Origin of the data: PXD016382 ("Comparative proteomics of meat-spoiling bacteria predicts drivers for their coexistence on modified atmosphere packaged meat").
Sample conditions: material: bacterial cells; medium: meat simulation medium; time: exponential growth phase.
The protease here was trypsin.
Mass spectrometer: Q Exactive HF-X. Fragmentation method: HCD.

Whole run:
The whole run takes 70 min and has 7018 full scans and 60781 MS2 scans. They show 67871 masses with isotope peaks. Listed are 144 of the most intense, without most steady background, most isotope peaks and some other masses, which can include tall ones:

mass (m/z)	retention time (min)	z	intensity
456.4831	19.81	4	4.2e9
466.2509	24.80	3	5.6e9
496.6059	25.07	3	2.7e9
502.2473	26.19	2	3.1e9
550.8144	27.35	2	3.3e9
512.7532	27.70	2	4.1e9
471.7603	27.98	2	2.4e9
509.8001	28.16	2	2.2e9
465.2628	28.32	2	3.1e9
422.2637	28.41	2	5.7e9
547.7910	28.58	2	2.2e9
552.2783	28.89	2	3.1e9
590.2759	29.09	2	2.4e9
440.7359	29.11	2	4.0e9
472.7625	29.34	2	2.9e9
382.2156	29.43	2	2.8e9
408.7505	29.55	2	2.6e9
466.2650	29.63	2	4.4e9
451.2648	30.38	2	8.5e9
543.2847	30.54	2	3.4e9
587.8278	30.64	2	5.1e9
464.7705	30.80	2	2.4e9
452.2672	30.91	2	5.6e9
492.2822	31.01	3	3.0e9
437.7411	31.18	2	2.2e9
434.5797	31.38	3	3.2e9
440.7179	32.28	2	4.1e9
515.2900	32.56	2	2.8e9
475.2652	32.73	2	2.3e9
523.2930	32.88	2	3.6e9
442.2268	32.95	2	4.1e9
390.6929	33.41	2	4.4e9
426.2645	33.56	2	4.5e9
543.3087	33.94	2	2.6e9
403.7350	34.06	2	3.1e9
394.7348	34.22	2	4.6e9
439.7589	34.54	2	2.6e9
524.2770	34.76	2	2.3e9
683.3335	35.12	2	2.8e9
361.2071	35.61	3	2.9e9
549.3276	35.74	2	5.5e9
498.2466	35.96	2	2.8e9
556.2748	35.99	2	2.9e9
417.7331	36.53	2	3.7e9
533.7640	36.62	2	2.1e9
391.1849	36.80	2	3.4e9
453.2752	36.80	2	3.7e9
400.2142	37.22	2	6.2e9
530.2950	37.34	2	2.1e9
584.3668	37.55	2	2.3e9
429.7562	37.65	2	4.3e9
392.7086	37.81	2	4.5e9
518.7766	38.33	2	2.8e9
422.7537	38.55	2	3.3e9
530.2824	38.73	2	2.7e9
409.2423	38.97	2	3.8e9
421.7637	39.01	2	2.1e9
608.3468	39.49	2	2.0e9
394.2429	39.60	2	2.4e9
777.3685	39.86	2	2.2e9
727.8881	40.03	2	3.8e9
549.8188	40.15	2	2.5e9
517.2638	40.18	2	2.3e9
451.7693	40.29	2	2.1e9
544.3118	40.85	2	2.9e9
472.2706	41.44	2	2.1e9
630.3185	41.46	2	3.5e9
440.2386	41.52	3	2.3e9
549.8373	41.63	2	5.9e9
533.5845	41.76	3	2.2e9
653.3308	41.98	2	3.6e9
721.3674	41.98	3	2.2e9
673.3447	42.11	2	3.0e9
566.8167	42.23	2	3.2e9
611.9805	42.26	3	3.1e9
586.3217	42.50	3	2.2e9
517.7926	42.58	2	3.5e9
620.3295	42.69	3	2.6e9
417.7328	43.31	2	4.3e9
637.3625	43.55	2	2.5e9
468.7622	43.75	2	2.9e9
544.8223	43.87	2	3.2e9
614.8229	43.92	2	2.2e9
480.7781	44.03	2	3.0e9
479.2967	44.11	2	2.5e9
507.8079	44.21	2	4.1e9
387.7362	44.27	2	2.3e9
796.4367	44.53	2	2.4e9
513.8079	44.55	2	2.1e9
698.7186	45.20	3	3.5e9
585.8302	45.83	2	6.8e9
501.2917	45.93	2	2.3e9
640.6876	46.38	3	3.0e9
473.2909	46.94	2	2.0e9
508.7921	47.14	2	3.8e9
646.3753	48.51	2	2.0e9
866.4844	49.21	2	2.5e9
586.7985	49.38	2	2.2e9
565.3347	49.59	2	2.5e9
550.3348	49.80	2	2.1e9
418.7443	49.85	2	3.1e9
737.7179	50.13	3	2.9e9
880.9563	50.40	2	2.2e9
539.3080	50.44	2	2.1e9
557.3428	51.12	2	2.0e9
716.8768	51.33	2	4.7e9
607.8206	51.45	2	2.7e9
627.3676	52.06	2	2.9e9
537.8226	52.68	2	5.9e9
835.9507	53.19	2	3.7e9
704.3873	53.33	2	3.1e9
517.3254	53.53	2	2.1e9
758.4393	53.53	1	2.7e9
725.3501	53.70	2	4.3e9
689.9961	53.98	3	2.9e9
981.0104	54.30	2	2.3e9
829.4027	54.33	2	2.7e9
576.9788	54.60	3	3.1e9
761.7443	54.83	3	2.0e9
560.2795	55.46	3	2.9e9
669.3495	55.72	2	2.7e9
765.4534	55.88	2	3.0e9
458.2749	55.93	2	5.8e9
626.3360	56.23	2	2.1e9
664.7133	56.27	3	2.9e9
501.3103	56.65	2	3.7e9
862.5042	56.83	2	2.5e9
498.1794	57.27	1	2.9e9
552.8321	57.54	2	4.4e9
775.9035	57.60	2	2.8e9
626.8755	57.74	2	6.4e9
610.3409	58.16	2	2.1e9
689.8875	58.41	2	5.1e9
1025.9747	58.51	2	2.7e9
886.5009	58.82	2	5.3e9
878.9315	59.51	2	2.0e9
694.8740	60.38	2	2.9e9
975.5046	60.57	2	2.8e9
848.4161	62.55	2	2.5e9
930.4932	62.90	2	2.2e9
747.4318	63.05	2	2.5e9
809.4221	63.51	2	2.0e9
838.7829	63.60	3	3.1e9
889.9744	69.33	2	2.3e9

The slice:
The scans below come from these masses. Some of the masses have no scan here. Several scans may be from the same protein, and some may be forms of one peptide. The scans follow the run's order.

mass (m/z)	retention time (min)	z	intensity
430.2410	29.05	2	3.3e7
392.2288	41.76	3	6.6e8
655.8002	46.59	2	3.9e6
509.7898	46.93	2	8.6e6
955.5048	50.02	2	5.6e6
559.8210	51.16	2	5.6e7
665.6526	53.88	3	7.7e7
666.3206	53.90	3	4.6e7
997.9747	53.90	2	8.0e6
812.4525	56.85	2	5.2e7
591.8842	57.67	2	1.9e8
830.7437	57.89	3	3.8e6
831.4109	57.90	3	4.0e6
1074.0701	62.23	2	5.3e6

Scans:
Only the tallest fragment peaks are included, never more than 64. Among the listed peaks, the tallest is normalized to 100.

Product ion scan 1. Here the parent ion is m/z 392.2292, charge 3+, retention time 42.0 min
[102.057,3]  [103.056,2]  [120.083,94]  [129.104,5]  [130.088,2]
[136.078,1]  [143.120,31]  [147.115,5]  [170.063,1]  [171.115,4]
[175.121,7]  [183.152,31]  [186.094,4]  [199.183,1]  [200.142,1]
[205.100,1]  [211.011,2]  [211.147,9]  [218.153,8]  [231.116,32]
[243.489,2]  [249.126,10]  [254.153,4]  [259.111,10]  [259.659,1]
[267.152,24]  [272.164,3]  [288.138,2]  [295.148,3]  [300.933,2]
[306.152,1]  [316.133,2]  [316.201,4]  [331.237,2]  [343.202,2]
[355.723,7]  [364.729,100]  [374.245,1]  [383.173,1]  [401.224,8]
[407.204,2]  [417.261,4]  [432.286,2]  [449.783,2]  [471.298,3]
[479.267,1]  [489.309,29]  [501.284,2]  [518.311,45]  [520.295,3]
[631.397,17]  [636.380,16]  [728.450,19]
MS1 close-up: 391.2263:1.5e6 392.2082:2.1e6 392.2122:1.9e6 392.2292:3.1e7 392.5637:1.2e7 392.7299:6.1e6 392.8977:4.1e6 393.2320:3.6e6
First choice: EFGIPITNKR (0.99)
Peak identities:
| m/z | ion |
|---|---|
| 102.057 | a1+ |
| 120.083 | imm. F |
| 143.120 | int GI-CO |
| 171.115 | int GI |
| 175.121 | y1+ |
| 183.152 | int IP-CO |
| 205.100 | int FG |
| 211.147 | int IP |
| 249.126 | a2+ |
| 259.111 | b2-H2O+ |
| 259.659 | y4++ |
| 306.152 | a3+ |
| 316.133 | b3-H2O+ |
| 316.201 | y5++ |
| 355.723 | y6-H2O++ |
| 364.729 | y6++ |
| 417.261 | y3+ |
| 449.783 | y8++ |
| 501.284 | y4-NH3+ |
| 518.311 | y4+ |
| 631.397 | y5+ |
| 728.450 | y6+ |
Probable co-eluting peptide: FFGTIAK, charge 2, m/z 392.23; its peaks: y1+ 147.115, y2+ 218.153, b2+ 295.148, y3+ 331.237, y4+ 432.286, y5+ 489.309, y6+ 636.380

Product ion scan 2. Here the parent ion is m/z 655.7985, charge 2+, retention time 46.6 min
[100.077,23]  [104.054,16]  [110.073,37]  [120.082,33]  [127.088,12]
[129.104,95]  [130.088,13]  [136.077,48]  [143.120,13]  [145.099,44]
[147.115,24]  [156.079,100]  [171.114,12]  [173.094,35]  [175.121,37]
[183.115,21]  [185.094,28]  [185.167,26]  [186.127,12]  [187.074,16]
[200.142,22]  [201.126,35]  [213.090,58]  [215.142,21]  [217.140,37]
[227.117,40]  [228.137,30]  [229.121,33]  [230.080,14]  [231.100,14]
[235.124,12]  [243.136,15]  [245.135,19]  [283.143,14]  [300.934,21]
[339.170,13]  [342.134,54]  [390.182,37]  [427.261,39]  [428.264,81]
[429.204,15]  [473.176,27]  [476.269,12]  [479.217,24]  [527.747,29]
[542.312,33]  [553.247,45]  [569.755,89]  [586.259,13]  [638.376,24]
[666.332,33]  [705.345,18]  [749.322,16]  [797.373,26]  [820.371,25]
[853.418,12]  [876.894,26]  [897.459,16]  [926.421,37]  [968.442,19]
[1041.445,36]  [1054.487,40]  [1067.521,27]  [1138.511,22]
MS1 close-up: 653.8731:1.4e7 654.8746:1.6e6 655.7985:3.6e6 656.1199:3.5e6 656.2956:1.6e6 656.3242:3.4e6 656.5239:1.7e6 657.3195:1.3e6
First choice: ATPDEMLYYAH (0.99)
Peak identities:
| m/z | ion |
|---|---|
| 104.054 | imm. M |
| 110.073 | imm. H |
| 136.077 | imm. Y |
| 145.099 | a2+ |
| 156.079 | y1+ |
| 173.094 | b2+ |
| 227.117 | y2+ |
| 342.134 | int PDE |
| 390.182 | y3+ |
| 473.176 | int PDEM |
| 553.247 | y4+ |
| 569.755 | y9++ |
| 586.259 | int PDEML |
| 666.332 | y5+ |
| 749.322 | int PDEMLY |
| 797.373 | y6+ |
| 926.421 | y7+ |
| 1041.445 | y8+ |
| 1138.511 | y9+ |

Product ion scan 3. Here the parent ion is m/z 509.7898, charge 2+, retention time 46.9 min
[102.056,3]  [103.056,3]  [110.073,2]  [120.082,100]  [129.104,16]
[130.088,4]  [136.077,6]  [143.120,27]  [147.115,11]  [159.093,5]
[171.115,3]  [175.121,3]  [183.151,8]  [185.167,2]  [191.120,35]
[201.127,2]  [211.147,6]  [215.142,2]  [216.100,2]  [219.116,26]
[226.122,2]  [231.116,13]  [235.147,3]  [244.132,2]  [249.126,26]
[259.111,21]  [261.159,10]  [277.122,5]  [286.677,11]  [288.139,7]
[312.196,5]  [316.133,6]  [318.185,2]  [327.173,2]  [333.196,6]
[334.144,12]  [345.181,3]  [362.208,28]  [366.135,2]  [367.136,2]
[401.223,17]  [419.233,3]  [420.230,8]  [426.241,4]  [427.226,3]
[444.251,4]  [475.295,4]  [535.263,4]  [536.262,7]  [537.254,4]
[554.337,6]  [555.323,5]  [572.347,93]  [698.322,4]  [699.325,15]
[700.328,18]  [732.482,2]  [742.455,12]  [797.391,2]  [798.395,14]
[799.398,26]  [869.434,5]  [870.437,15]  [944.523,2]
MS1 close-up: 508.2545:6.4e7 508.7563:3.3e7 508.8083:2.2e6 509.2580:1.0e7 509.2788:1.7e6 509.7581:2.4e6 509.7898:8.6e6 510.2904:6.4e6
Relative to scan 1, this peptide measures about 156.10 Da lighter. Shifted by that mass, divided by the ion's charge: scan 1's y3+ to 261.159 (y2+ here), y4+ to 362.208 (y3+ here), y5+ to 475.295 (y4+ here), y6+ to 572.347 (y5+ here), y6++ to 286.677 (y5++ here).
First choice: EFGIPITNK (0.99)
Peak identities:
| m/z | ion |
|---|---|
| 102.056 | a1+ |
| 120.082 | imm. F |
| 129.104 | y1-H2O+ |
| 130.088 | y1-NH3+ |
| 143.120 | int GI-CO |
| 147.115 | y1+ |
| 171.115 | int GI |
| 183.151 | int IP-CO |
| 211.147 | int IP |
| 215.142 | int IT |
| 216.100 | int TN |
| 244.132 | y2-NH3+ |
| 249.126 | a2+ |
| 259.111 | b2-H2O+ |
| 261.159 | y2+ |
| 277.122 | b2+ |
| 286.677 | y5++ |
| 312.196 | int PIT |
| 316.133 | b3-H2O+ |
| 334.144 | b3+ |
| 345.181 | y3-NH3+ |
| 362.208 | y3+ |
| 426.241 | int PITN |
| 475.295 | y4+ |
| 554.337 | y5-H2O+ |
| 555.323 | y5-NH3+ |
| 572.347 | y5+ |
| 742.455 | y7+ |
Probable co-eluting peptide: FAVYDSWK, charge 2, m/z 508.25; its peaks: b2+ 219.116, b3+ 318.185, y2+ 333.196, y3+ 420.230, y5+ 698.322, y6+ 797.391

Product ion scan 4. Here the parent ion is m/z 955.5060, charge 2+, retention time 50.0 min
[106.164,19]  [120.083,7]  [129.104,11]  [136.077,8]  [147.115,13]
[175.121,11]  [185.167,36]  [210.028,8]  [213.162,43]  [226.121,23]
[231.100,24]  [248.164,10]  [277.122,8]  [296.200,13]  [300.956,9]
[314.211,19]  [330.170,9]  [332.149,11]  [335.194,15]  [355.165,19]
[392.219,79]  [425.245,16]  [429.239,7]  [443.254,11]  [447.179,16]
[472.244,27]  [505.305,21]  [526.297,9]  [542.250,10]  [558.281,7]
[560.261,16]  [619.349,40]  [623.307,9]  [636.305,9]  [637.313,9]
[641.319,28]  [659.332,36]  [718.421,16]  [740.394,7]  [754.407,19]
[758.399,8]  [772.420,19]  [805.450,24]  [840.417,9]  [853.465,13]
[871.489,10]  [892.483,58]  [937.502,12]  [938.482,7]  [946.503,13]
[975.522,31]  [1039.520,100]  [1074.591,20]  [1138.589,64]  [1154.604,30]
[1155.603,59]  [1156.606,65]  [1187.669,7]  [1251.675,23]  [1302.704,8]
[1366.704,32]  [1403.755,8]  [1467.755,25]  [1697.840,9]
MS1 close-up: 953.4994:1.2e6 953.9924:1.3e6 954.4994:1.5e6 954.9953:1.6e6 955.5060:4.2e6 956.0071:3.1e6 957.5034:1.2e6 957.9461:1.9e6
First choice: VLTETDLVM[+15.9949]SSVNIGSTK (0.99)
Peak identities:
| m/z | ion |
|---|---|
| 129.104 | y1-H2O+ |
| 147.115 | y1+ |
| 185.167 | a2+ |
| 213.162 | b2+ |
| 231.100 | int TE |
| 248.164 | y2+ |
| 296.200 | b3-H2O+ |
| 314.211 | b3+ |
| 330.170 | int TDL |
| 332.149 | int TET |
| 335.194 | y3+ |
| 392.219 | y4+ |
| 425.245 | b4-H2O+ |
| 429.239 | int TDLV |
| 443.254 | b4+ |
| 447.179 | int TETD |
| 505.305 | y5+ |
| 526.297 | b5-H2O+ |
| 619.349 | y6+ |
| 641.319 | b6-H2O+ |
| 659.332 | b6+ |
| 718.421 | y7+ |
| 754.407 | b7-H2O+ |
| 772.420 | b7+ |
| 805.450 | y8+ |
| 840.417 | y16-H2O++ |
| 871.489 | b8+ |
| 892.483 | y9+ |
| 946.503 | precursor-H2O++ |
| 975.522 | y10-CH4SO+ |
| 1039.520 | y10+ |
| 1074.591 | y11-CH4SO+ |
| 1138.589 | y11+ |
| 1187.669 | y12-CH4SO+ |
| 1251.675 | y12+ |
| 1302.704 | y13-CH4SO+ |
| 1366.704 | y13+ |
| 1403.755 | y14-CH4SO+ |
| 1467.755 | y14+ |
| 1697.840 | y16+ |

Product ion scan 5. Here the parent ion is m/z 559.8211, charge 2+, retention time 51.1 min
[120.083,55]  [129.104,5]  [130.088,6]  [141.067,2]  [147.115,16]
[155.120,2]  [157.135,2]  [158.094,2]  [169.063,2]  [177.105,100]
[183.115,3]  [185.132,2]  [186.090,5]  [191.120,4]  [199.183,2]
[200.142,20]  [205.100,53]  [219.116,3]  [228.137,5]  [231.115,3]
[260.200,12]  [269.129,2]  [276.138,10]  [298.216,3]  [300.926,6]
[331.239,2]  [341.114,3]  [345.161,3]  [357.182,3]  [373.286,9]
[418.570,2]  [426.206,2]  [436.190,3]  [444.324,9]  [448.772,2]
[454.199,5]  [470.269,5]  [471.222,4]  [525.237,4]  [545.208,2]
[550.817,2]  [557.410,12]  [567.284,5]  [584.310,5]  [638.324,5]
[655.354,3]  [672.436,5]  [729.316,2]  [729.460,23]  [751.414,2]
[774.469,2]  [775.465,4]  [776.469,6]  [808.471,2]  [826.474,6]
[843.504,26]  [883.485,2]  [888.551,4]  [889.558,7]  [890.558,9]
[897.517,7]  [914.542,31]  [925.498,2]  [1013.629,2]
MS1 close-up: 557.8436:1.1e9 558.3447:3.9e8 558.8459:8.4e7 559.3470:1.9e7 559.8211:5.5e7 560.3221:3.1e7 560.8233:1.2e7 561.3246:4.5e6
First choice: GFANGDLALIK (0.99)
Peak identities:
| m/z | ion |
|---|---|
| 120.083 | imm. F |
| 129.104 | y1-H2O+ |
| 130.088 | y1-NH3+ |
| 147.115 | y1+ |
| 157.135 | int LA-CO |
| 158.094 | int AN-CO |
| 177.105 | a2+ |
| 185.132 | int LA |
| 186.090 | int AN |
| 191.120 | int FA-CO |
| 205.100 | b2+ |
| 219.116 | int FA |
| 260.200 | y2+ |
| 276.138 | b3+ |
| 298.216 | int LAL |
| 357.182 | int GDLA |
| 373.286 | y3+ |
| 444.324 | y4+ |
| 448.772 | y9-H2O++ |
| 545.208 | b6-NH3+ |
| 550.817 | precursor-H2O++ |
| 557.410 | y5+ |
| 672.436 | y6+ |
| 729.460 | y7+ |
| 826.474 | y8-NH3+ |
| 843.504 | y8+ |
| 897.517 | y9-NH3+ |
| 914.542 | y9+ |

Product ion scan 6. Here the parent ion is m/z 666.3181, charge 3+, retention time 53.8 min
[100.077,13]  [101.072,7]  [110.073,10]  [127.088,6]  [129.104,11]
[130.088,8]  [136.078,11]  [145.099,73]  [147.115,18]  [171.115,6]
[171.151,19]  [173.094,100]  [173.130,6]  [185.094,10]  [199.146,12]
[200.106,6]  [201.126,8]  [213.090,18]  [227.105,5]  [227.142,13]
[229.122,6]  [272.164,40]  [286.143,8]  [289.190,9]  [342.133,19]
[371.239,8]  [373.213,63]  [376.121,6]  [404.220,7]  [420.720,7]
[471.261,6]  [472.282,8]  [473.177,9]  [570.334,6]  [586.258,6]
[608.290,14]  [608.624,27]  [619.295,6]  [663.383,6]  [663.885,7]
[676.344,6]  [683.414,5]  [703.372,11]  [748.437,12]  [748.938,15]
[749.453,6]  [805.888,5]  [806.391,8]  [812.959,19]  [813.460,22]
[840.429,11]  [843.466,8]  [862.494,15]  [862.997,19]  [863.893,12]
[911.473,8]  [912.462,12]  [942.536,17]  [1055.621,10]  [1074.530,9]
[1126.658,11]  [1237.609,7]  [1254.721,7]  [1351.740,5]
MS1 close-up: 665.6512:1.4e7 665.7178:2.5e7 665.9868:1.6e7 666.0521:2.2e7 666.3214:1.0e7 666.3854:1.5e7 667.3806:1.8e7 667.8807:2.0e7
First choice: ATPDEMLYYAHALDDAAK with an M+2 precursor (0.99)
Peak identities:
| m/z | ion |
|---|---|
| 110.073 | imm. H |
| 129.104 | y1-H2O+ |
| 130.088 | y1-NH3+ |
| 136.078 | imm. Y |
| 145.099 | y3++ |
| 147.115 | y1+ |
| 173.094 | b2+ |
| 201.126 | y2-NH3+ |
| 272.164 | y3-NH3+ |
| 289.190 | y3+ |
| 342.133 | int PDE |
| 376.121 | int DEM |
| 404.220 | y4+ |
| 420.720 | y8++ |
| 473.177 | int PDEM |
| 586.258 | int PDEML |
| 608.290 | y16+++ |
| 608.624 | y16+++ M+1 |
| 619.295 | y11++ |
| 703.372 | y7+ |
| 805.888 | y14++ |
| 806.391 | y14++ M+1 |
| 840.429 | y8+ |
| 911.473 | y9+ |
| 1074.530 | y10+ |
| 1237.609 | y11+ |

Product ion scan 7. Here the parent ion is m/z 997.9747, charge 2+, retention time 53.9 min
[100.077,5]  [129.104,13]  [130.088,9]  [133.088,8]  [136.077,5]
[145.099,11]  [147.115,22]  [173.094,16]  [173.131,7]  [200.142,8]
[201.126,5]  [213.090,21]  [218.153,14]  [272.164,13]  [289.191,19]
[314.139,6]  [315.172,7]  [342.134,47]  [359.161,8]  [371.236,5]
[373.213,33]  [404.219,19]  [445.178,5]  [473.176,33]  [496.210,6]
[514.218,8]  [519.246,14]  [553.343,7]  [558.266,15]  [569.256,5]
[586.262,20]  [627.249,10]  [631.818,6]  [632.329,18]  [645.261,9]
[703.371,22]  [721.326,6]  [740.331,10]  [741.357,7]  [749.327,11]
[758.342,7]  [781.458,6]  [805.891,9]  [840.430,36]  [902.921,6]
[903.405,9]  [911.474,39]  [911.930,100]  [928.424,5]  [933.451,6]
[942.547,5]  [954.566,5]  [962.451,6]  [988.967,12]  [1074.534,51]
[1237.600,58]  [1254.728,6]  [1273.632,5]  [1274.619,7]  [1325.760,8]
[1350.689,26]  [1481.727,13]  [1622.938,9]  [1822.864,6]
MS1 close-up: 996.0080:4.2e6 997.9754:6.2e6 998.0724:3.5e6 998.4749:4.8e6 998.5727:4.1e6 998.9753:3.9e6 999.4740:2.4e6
Compared with scan 2, this peptide measures about 684.35 Da heavier. Shared peaks include that scan's b2+. Moved by the same mass: scan 2's y1+ to 840.430 (y8+ here), y2+ to 911.474 (y9+ here), y3+ to 1074.534 (y10+ here), y4+ to 1237.600 (y11+ here), y5+ to 1350.689 (y12+ here).
First choice: ATPDEMLYYAHALDDAAK (0.99)
Peak identities:
| m/z | ion |
|---|---|
| 129.104 | y1-H2O+ |
| 130.088 | y1-NH3+ |
| 136.077 | imm. Y |
| 145.099 | a2+ |
| 147.115 | y1+ |
| 173.094 | b2+ |
| 200.142 | y2-H2O+ |
| 201.126 | y2-NH3+ |
| 213.090 | int PD |
| 218.153 | y2+ |
| 272.164 | y3-NH3+ |
| 289.191 | y3+ |
| 314.139 | int TPD |
| 342.134 | int PDE |
| 404.219 | y4+ |
| 473.176 | int PDEM |
| 496.210 | b5-H2O+ |
| 514.218 | b5+ |
| 519.246 | y5+ |
| 586.262 | int PDEML |
| 627.249 | b6-H2O+ |
| 632.329 | y6+ |
| 645.261 | b6+ |
| 703.371 | y7+ |
| 740.331 | b7-H2O+ |
| 749.327 | int PDEMLY |
| 758.342 | b7+ |
| 805.891 | y14++ |
| 840.430 | y8+ |
| 902.921 | y16-H2O++ |
| 903.405 | b8-H2O+ |
| 911.474 | y9+ |
| 911.930 | y16++ |
| 962.451 | y17++ |
| 988.967 | precursor-H2O++ |
| 1074.534 | y10+ |
| 1237.600 | y11+ |
| 1350.689 | y12+ |
| 1481.727 | y13+ |
| 1822.864 | y16+ |

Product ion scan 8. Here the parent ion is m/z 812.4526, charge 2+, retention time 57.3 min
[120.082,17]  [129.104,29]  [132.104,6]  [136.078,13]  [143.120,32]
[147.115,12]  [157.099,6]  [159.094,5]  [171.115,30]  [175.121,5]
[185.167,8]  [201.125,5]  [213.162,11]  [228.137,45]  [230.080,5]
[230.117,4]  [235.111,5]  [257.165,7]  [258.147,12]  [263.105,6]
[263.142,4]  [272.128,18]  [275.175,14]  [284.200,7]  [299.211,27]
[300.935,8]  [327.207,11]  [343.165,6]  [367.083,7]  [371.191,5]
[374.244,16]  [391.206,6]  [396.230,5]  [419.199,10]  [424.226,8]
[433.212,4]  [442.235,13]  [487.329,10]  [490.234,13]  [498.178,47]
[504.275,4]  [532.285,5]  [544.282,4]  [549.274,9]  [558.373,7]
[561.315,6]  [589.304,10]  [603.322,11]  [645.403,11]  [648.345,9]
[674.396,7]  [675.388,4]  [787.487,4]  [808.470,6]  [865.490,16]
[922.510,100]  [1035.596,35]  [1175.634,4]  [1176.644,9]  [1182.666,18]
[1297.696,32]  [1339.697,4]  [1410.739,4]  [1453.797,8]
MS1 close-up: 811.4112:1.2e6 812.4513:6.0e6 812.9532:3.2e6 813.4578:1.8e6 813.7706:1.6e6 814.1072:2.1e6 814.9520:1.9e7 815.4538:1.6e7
First choice: AVGVDFIGGYSALVQK (0.99)
Peak identities:
| m/z | ion |
|---|---|
| 120.082 | imm. F |
| 129.104 | y1-H2O+ |
| 136.078 | imm. Y |
| 143.120 | a2+ |
| 147.115 | y1+ |
| 157.099 | int VG |
| 171.115 | b2+ |
| 185.167 | int LV-CO |
| 213.162 | int LV |
| 228.137 | b3+ |
| 235.111 | int DF-CO |
| 257.165 | y2-H2O+ |
| 258.147 | y2-NH3+ |
| 263.105 | int DF |
| 272.128 | int GVD |
| 275.175 | y2+ |
| 284.200 | int ALV |
| 299.211 | a4+ |
| 327.207 | b4+ |
| 374.244 | y3+ |
| 419.199 | int GVDF |
| 424.226 | b5-H2O+ |
| 433.212 | int DFIG |
| 442.235 | b5+ |
| 487.329 | y4+ |
| 558.373 | y5+ |
| 589.304 | b6+ |
| 645.403 | y6+ |
| 808.470 | y7+ |
| 865.490 | y8+ |
| 922.510 | y9+ |
| 1035.596 | y10+ |
| 1182.666 | y11+ |
| 1297.696 | y12+ |
| 1453.797 | y14+ |

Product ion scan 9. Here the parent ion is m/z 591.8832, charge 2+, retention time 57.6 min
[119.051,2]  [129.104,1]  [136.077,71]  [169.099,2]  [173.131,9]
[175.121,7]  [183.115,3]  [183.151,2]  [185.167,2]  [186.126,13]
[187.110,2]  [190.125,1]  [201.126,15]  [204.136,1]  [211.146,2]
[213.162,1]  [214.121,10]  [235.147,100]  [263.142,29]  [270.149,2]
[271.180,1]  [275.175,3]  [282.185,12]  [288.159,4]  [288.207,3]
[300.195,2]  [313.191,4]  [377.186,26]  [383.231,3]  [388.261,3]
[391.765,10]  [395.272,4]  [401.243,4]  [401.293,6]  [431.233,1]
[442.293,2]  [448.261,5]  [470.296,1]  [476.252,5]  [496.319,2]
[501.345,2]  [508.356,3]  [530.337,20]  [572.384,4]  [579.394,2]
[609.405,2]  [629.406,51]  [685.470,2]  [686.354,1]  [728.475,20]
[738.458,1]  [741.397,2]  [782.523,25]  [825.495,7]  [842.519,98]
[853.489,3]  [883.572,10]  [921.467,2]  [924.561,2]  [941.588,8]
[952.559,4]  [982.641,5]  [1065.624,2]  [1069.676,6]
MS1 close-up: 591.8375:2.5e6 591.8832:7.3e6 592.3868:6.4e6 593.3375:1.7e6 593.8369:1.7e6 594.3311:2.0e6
First choice: ISVTPIALIAGK (0.99)
Peak identities:
| m/z | ion |
|---|---|
| 129.104 | y1-H2O+ |
| 173.131 | a2+ |
| 183.115 | b2-H2O+ |
| 186.126 | y2-H2O+ |
| 187.110 | y2-NH3+ |
| 201.126 | b2+ |
| 204.136 | y2+ |
| 275.175 | y3+ |
| 282.185 | b3-H2O+ |
| 300.195 | b3+ |
| 383.231 | b4-H2O+ |
| 388.261 | y4+ |
| 391.765 | y8++ |
| 401.243 | b4+ |
| 442.293 | y9++ |
| 501.345 | y5+ |
| 572.384 | y6+ |
| 685.470 | y7+ |
| 782.523 | y8+ |
| 883.572 | y9+ |
| 982.641 | y10+ |
| 1069.676 | y11+ |

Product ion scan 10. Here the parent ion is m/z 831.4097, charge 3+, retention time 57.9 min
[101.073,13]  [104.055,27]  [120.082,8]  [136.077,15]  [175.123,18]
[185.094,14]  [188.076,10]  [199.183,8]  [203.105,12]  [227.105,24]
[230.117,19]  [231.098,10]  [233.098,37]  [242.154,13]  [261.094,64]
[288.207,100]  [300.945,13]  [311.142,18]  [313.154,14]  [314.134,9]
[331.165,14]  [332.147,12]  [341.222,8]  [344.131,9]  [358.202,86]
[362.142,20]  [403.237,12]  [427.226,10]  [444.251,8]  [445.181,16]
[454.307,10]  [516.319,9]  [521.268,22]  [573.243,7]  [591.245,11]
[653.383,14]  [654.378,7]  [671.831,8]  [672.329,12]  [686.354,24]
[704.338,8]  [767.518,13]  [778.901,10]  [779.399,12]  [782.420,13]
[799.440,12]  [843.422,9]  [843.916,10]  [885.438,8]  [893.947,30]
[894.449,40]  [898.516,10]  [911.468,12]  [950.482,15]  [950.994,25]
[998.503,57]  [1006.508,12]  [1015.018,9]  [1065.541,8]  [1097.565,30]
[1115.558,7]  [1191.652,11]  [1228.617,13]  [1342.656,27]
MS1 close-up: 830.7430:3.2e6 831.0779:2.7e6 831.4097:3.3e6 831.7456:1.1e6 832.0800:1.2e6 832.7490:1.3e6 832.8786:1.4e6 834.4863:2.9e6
First choice: METTQITETINMVSEEHLDIR with an M+2 precursor (0.99)
Peak identities:
| m/z | ion |
|---|---|
| 101.073 | imm. Q |
| 104.055 | imm. M |
| 175.123 | y1+ |
| 185.094 | int TT-H2O |
| 203.105 | int TT |
| 230.117 | int TQ |
| 231.098 | int ET |
| 233.098 | a2+ |
| 242.154 | int QI |
| 261.094 | b2+ |
| 288.207 | y2+ |
| 313.154 | int TTQ-H2O |
| 331.165 | int TTQ |
| 332.147 | int ETT |
| 344.131 | b3-H2O+ |
| 362.142 | b3+ |
| 403.237 | y3+ |
| 444.251 | int TTQI |
| 445.181 | b4-H2O+ |
| 516.319 | y4+ |
| 573.243 | b5-H2O+ |
| 591.245 | b5+ |
| 653.383 | y5+ |
| 671.831 | y11++ |
| 672.329 | y11++ M+1 |
| 704.338 | b6+ |
| 778.901 | y13++ |
| 779.399 | y13++ M+1 |
| 782.420 | y6+ |
| 843.422 | y14++ |
| 843.916 | y14++ M+1 |
| 885.438 | y15-NH3++ |
| 893.947 | y15++ |
| 894.449 | y7-NH3+ |
| 911.468 | y7+ |
| 950.482 | y16++ |
| 998.503 | y8+ |
| 1097.565 | y9+ |
| 1115.558 | y19++ |
| 1228.617 | y10+ |
| 1342.656 | y11+ |

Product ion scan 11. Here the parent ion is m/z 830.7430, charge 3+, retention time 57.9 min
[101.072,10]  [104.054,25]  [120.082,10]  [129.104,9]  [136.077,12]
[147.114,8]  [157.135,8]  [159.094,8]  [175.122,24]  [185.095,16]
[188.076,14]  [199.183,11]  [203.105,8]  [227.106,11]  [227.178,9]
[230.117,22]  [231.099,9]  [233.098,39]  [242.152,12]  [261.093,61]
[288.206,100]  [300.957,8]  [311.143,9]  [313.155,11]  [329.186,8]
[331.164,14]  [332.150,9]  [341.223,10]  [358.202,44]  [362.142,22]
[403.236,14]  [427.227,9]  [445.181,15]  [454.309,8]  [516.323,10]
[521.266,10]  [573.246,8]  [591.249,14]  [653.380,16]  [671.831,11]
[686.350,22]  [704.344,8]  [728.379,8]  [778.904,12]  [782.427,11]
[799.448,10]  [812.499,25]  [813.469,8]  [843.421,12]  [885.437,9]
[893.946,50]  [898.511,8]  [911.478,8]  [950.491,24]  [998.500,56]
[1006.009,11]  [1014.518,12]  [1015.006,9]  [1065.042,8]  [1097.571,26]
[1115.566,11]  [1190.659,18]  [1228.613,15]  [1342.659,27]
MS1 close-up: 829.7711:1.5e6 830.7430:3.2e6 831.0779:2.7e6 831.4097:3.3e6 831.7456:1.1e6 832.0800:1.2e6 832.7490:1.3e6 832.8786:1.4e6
First choice: METTQITETINMVSEEHLDIR (0.99)
Peak identities:
| m/z | ion |
|---|---|
| 101.072 | imm. Q |
| 104.054 | imm. M |
| 175.122 | y1+ |
| 185.095 | int TT-H2O |
| 203.105 | int TT |
| 230.117 | int TQ |
| 231.099 | int ET |
| 233.098 | a2+ |
| 242.152 | int QI |
| 261.093 | b2+ |
| 288.206 | y2+ |
| 313.155 | int TTQ-H2O |
| 329.186 | int TIN |
| 331.164 | int TTQ |
| 332.150 | int ETT |
| 362.142 | b3+ |
| 403.236 | y3+ |
| 445.181 | b4-H2O+ |
| 516.323 | y4+ |
| 573.246 | b5-H2O+ |
| 591.249 | b5+ |
| 653.380 | y5+ |
| 671.831 | y11++ |
| 728.379 | y12++ |
| 778.904 | y13++ |
| 782.427 | y6+ |
| 843.421 | y14++ |
| 885.437 | y15-NH3++ |
| 893.946 | y15++ |
| 950.491 | y16++ |
| 998.500 | y8+ |
| 1006.009 | y17-NH3++ |
| 1014.518 | y17++ |
| 1065.042 | y18++ |
| 1097.571 | y9+ |
| 1115.566 | y19++ |
| 1228.613 | y10+ |
| 1342.659 | y11+ |

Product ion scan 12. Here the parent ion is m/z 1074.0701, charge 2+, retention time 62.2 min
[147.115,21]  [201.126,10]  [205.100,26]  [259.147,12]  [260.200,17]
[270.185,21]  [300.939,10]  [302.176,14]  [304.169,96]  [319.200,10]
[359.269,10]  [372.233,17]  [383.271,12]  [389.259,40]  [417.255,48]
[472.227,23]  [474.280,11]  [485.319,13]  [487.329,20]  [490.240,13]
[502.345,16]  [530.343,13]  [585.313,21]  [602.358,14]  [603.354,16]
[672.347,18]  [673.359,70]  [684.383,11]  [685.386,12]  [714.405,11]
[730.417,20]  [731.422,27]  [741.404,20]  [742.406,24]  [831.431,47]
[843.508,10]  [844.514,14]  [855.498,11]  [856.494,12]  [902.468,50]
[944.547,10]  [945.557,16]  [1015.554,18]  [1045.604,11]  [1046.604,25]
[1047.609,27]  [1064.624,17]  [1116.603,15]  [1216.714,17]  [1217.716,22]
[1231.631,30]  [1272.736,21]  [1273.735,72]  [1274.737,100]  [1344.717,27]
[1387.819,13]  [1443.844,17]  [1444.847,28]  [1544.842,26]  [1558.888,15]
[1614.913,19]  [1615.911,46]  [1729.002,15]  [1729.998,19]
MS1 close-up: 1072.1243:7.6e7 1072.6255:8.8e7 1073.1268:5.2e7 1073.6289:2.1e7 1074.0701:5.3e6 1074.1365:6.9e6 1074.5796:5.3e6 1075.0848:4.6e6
First choice: TVTMGISLLDTIAGTPQETAK (0.90)
Peak identities:
| m/z | ion |
|---|---|
| 147.115 | y1+ |
| 201.126 | b2+ |
| 302.176 | b3+ |
| 319.200 | y3+ |
| 472.227 | b5-H2O+ |
| 490.240 | b5+ |
| 585.313 | b6-H2O+ |
| 672.347 | b7-H2O+ |
| 673.359 | y6+ |
| 831.431 | y8+ |
| 902.468 | y9+ |
| 1015.554 | y10+ |
| 1116.603 | y11+ |
| 1231.631 | y12+ |
| 1344.717 | y13+ |
| 1544.842 | y15+ |

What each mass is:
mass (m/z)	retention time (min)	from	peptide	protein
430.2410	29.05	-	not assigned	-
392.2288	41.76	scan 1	EFGIPITNKR	UPF0210 protein KII88_06335 (A0AB35FZI2)
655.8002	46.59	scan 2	ATPDEMLYYAH	UPF0210 protein KII88_06335 (A0AB35FZI2)
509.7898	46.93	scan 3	EFGIPITNK	UPF0210 protein KII88_06335 (A0AB35FZI2)
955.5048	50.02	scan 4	VLTETDLVM[+15.9949]SSVNIGSTK	UPF0210 protein KII88_06335 (A0AB35FZI2)
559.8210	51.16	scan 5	GFANGDLALIK	UPF0210 protein KII88_06335 (A0AB35FZI2)
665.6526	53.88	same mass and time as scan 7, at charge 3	ATPDEMLYYAHALDDAAK	UPF0210 protein KII88_06335 (A0AB35FZI2)
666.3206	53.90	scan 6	ATPDEMLYYAHALDDAAK with an M+2 precursor	UPF0210 protein KII88_06335 (A0AB35FZI2)
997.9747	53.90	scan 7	ATPDEMLYYAHALDDAAK	UPF0210 protein KII88_06335 (A0AB35FZI2)
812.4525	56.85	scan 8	AVGVDFIGGYSALVQK	UPF0210 protein KII88_06335 (A0AB35FZI2)
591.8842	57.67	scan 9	ISVTPIALIAGK	UPF0210 protein KII88_06335 (A0AB35FZI2)
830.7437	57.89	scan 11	METTQITETINMVSEEHLDIR	UPF0210 protein KII88_06335 (A0AB35FZI2)
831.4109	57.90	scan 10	METTQITETINMVSEEHLDIR with an M+2 precursor	UPF0210 protein KII88_06335 (A0AB35FZI2)
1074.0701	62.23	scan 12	TVTMGISLLDTIAGTPQETAK	UPF0210 protein KII88_06335 (A0AB35FZI2)

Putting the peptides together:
- Scans 1, 2, 3, 4, 5, 6, 7, 8, 9, 10, 11 and 12: 10 peptides of UPF0210 protein KII88_06335 (KII88_06335, A0AB35FZI2). These scans cover residues 1-42, 65-131 and 136-153 of its 447 residues.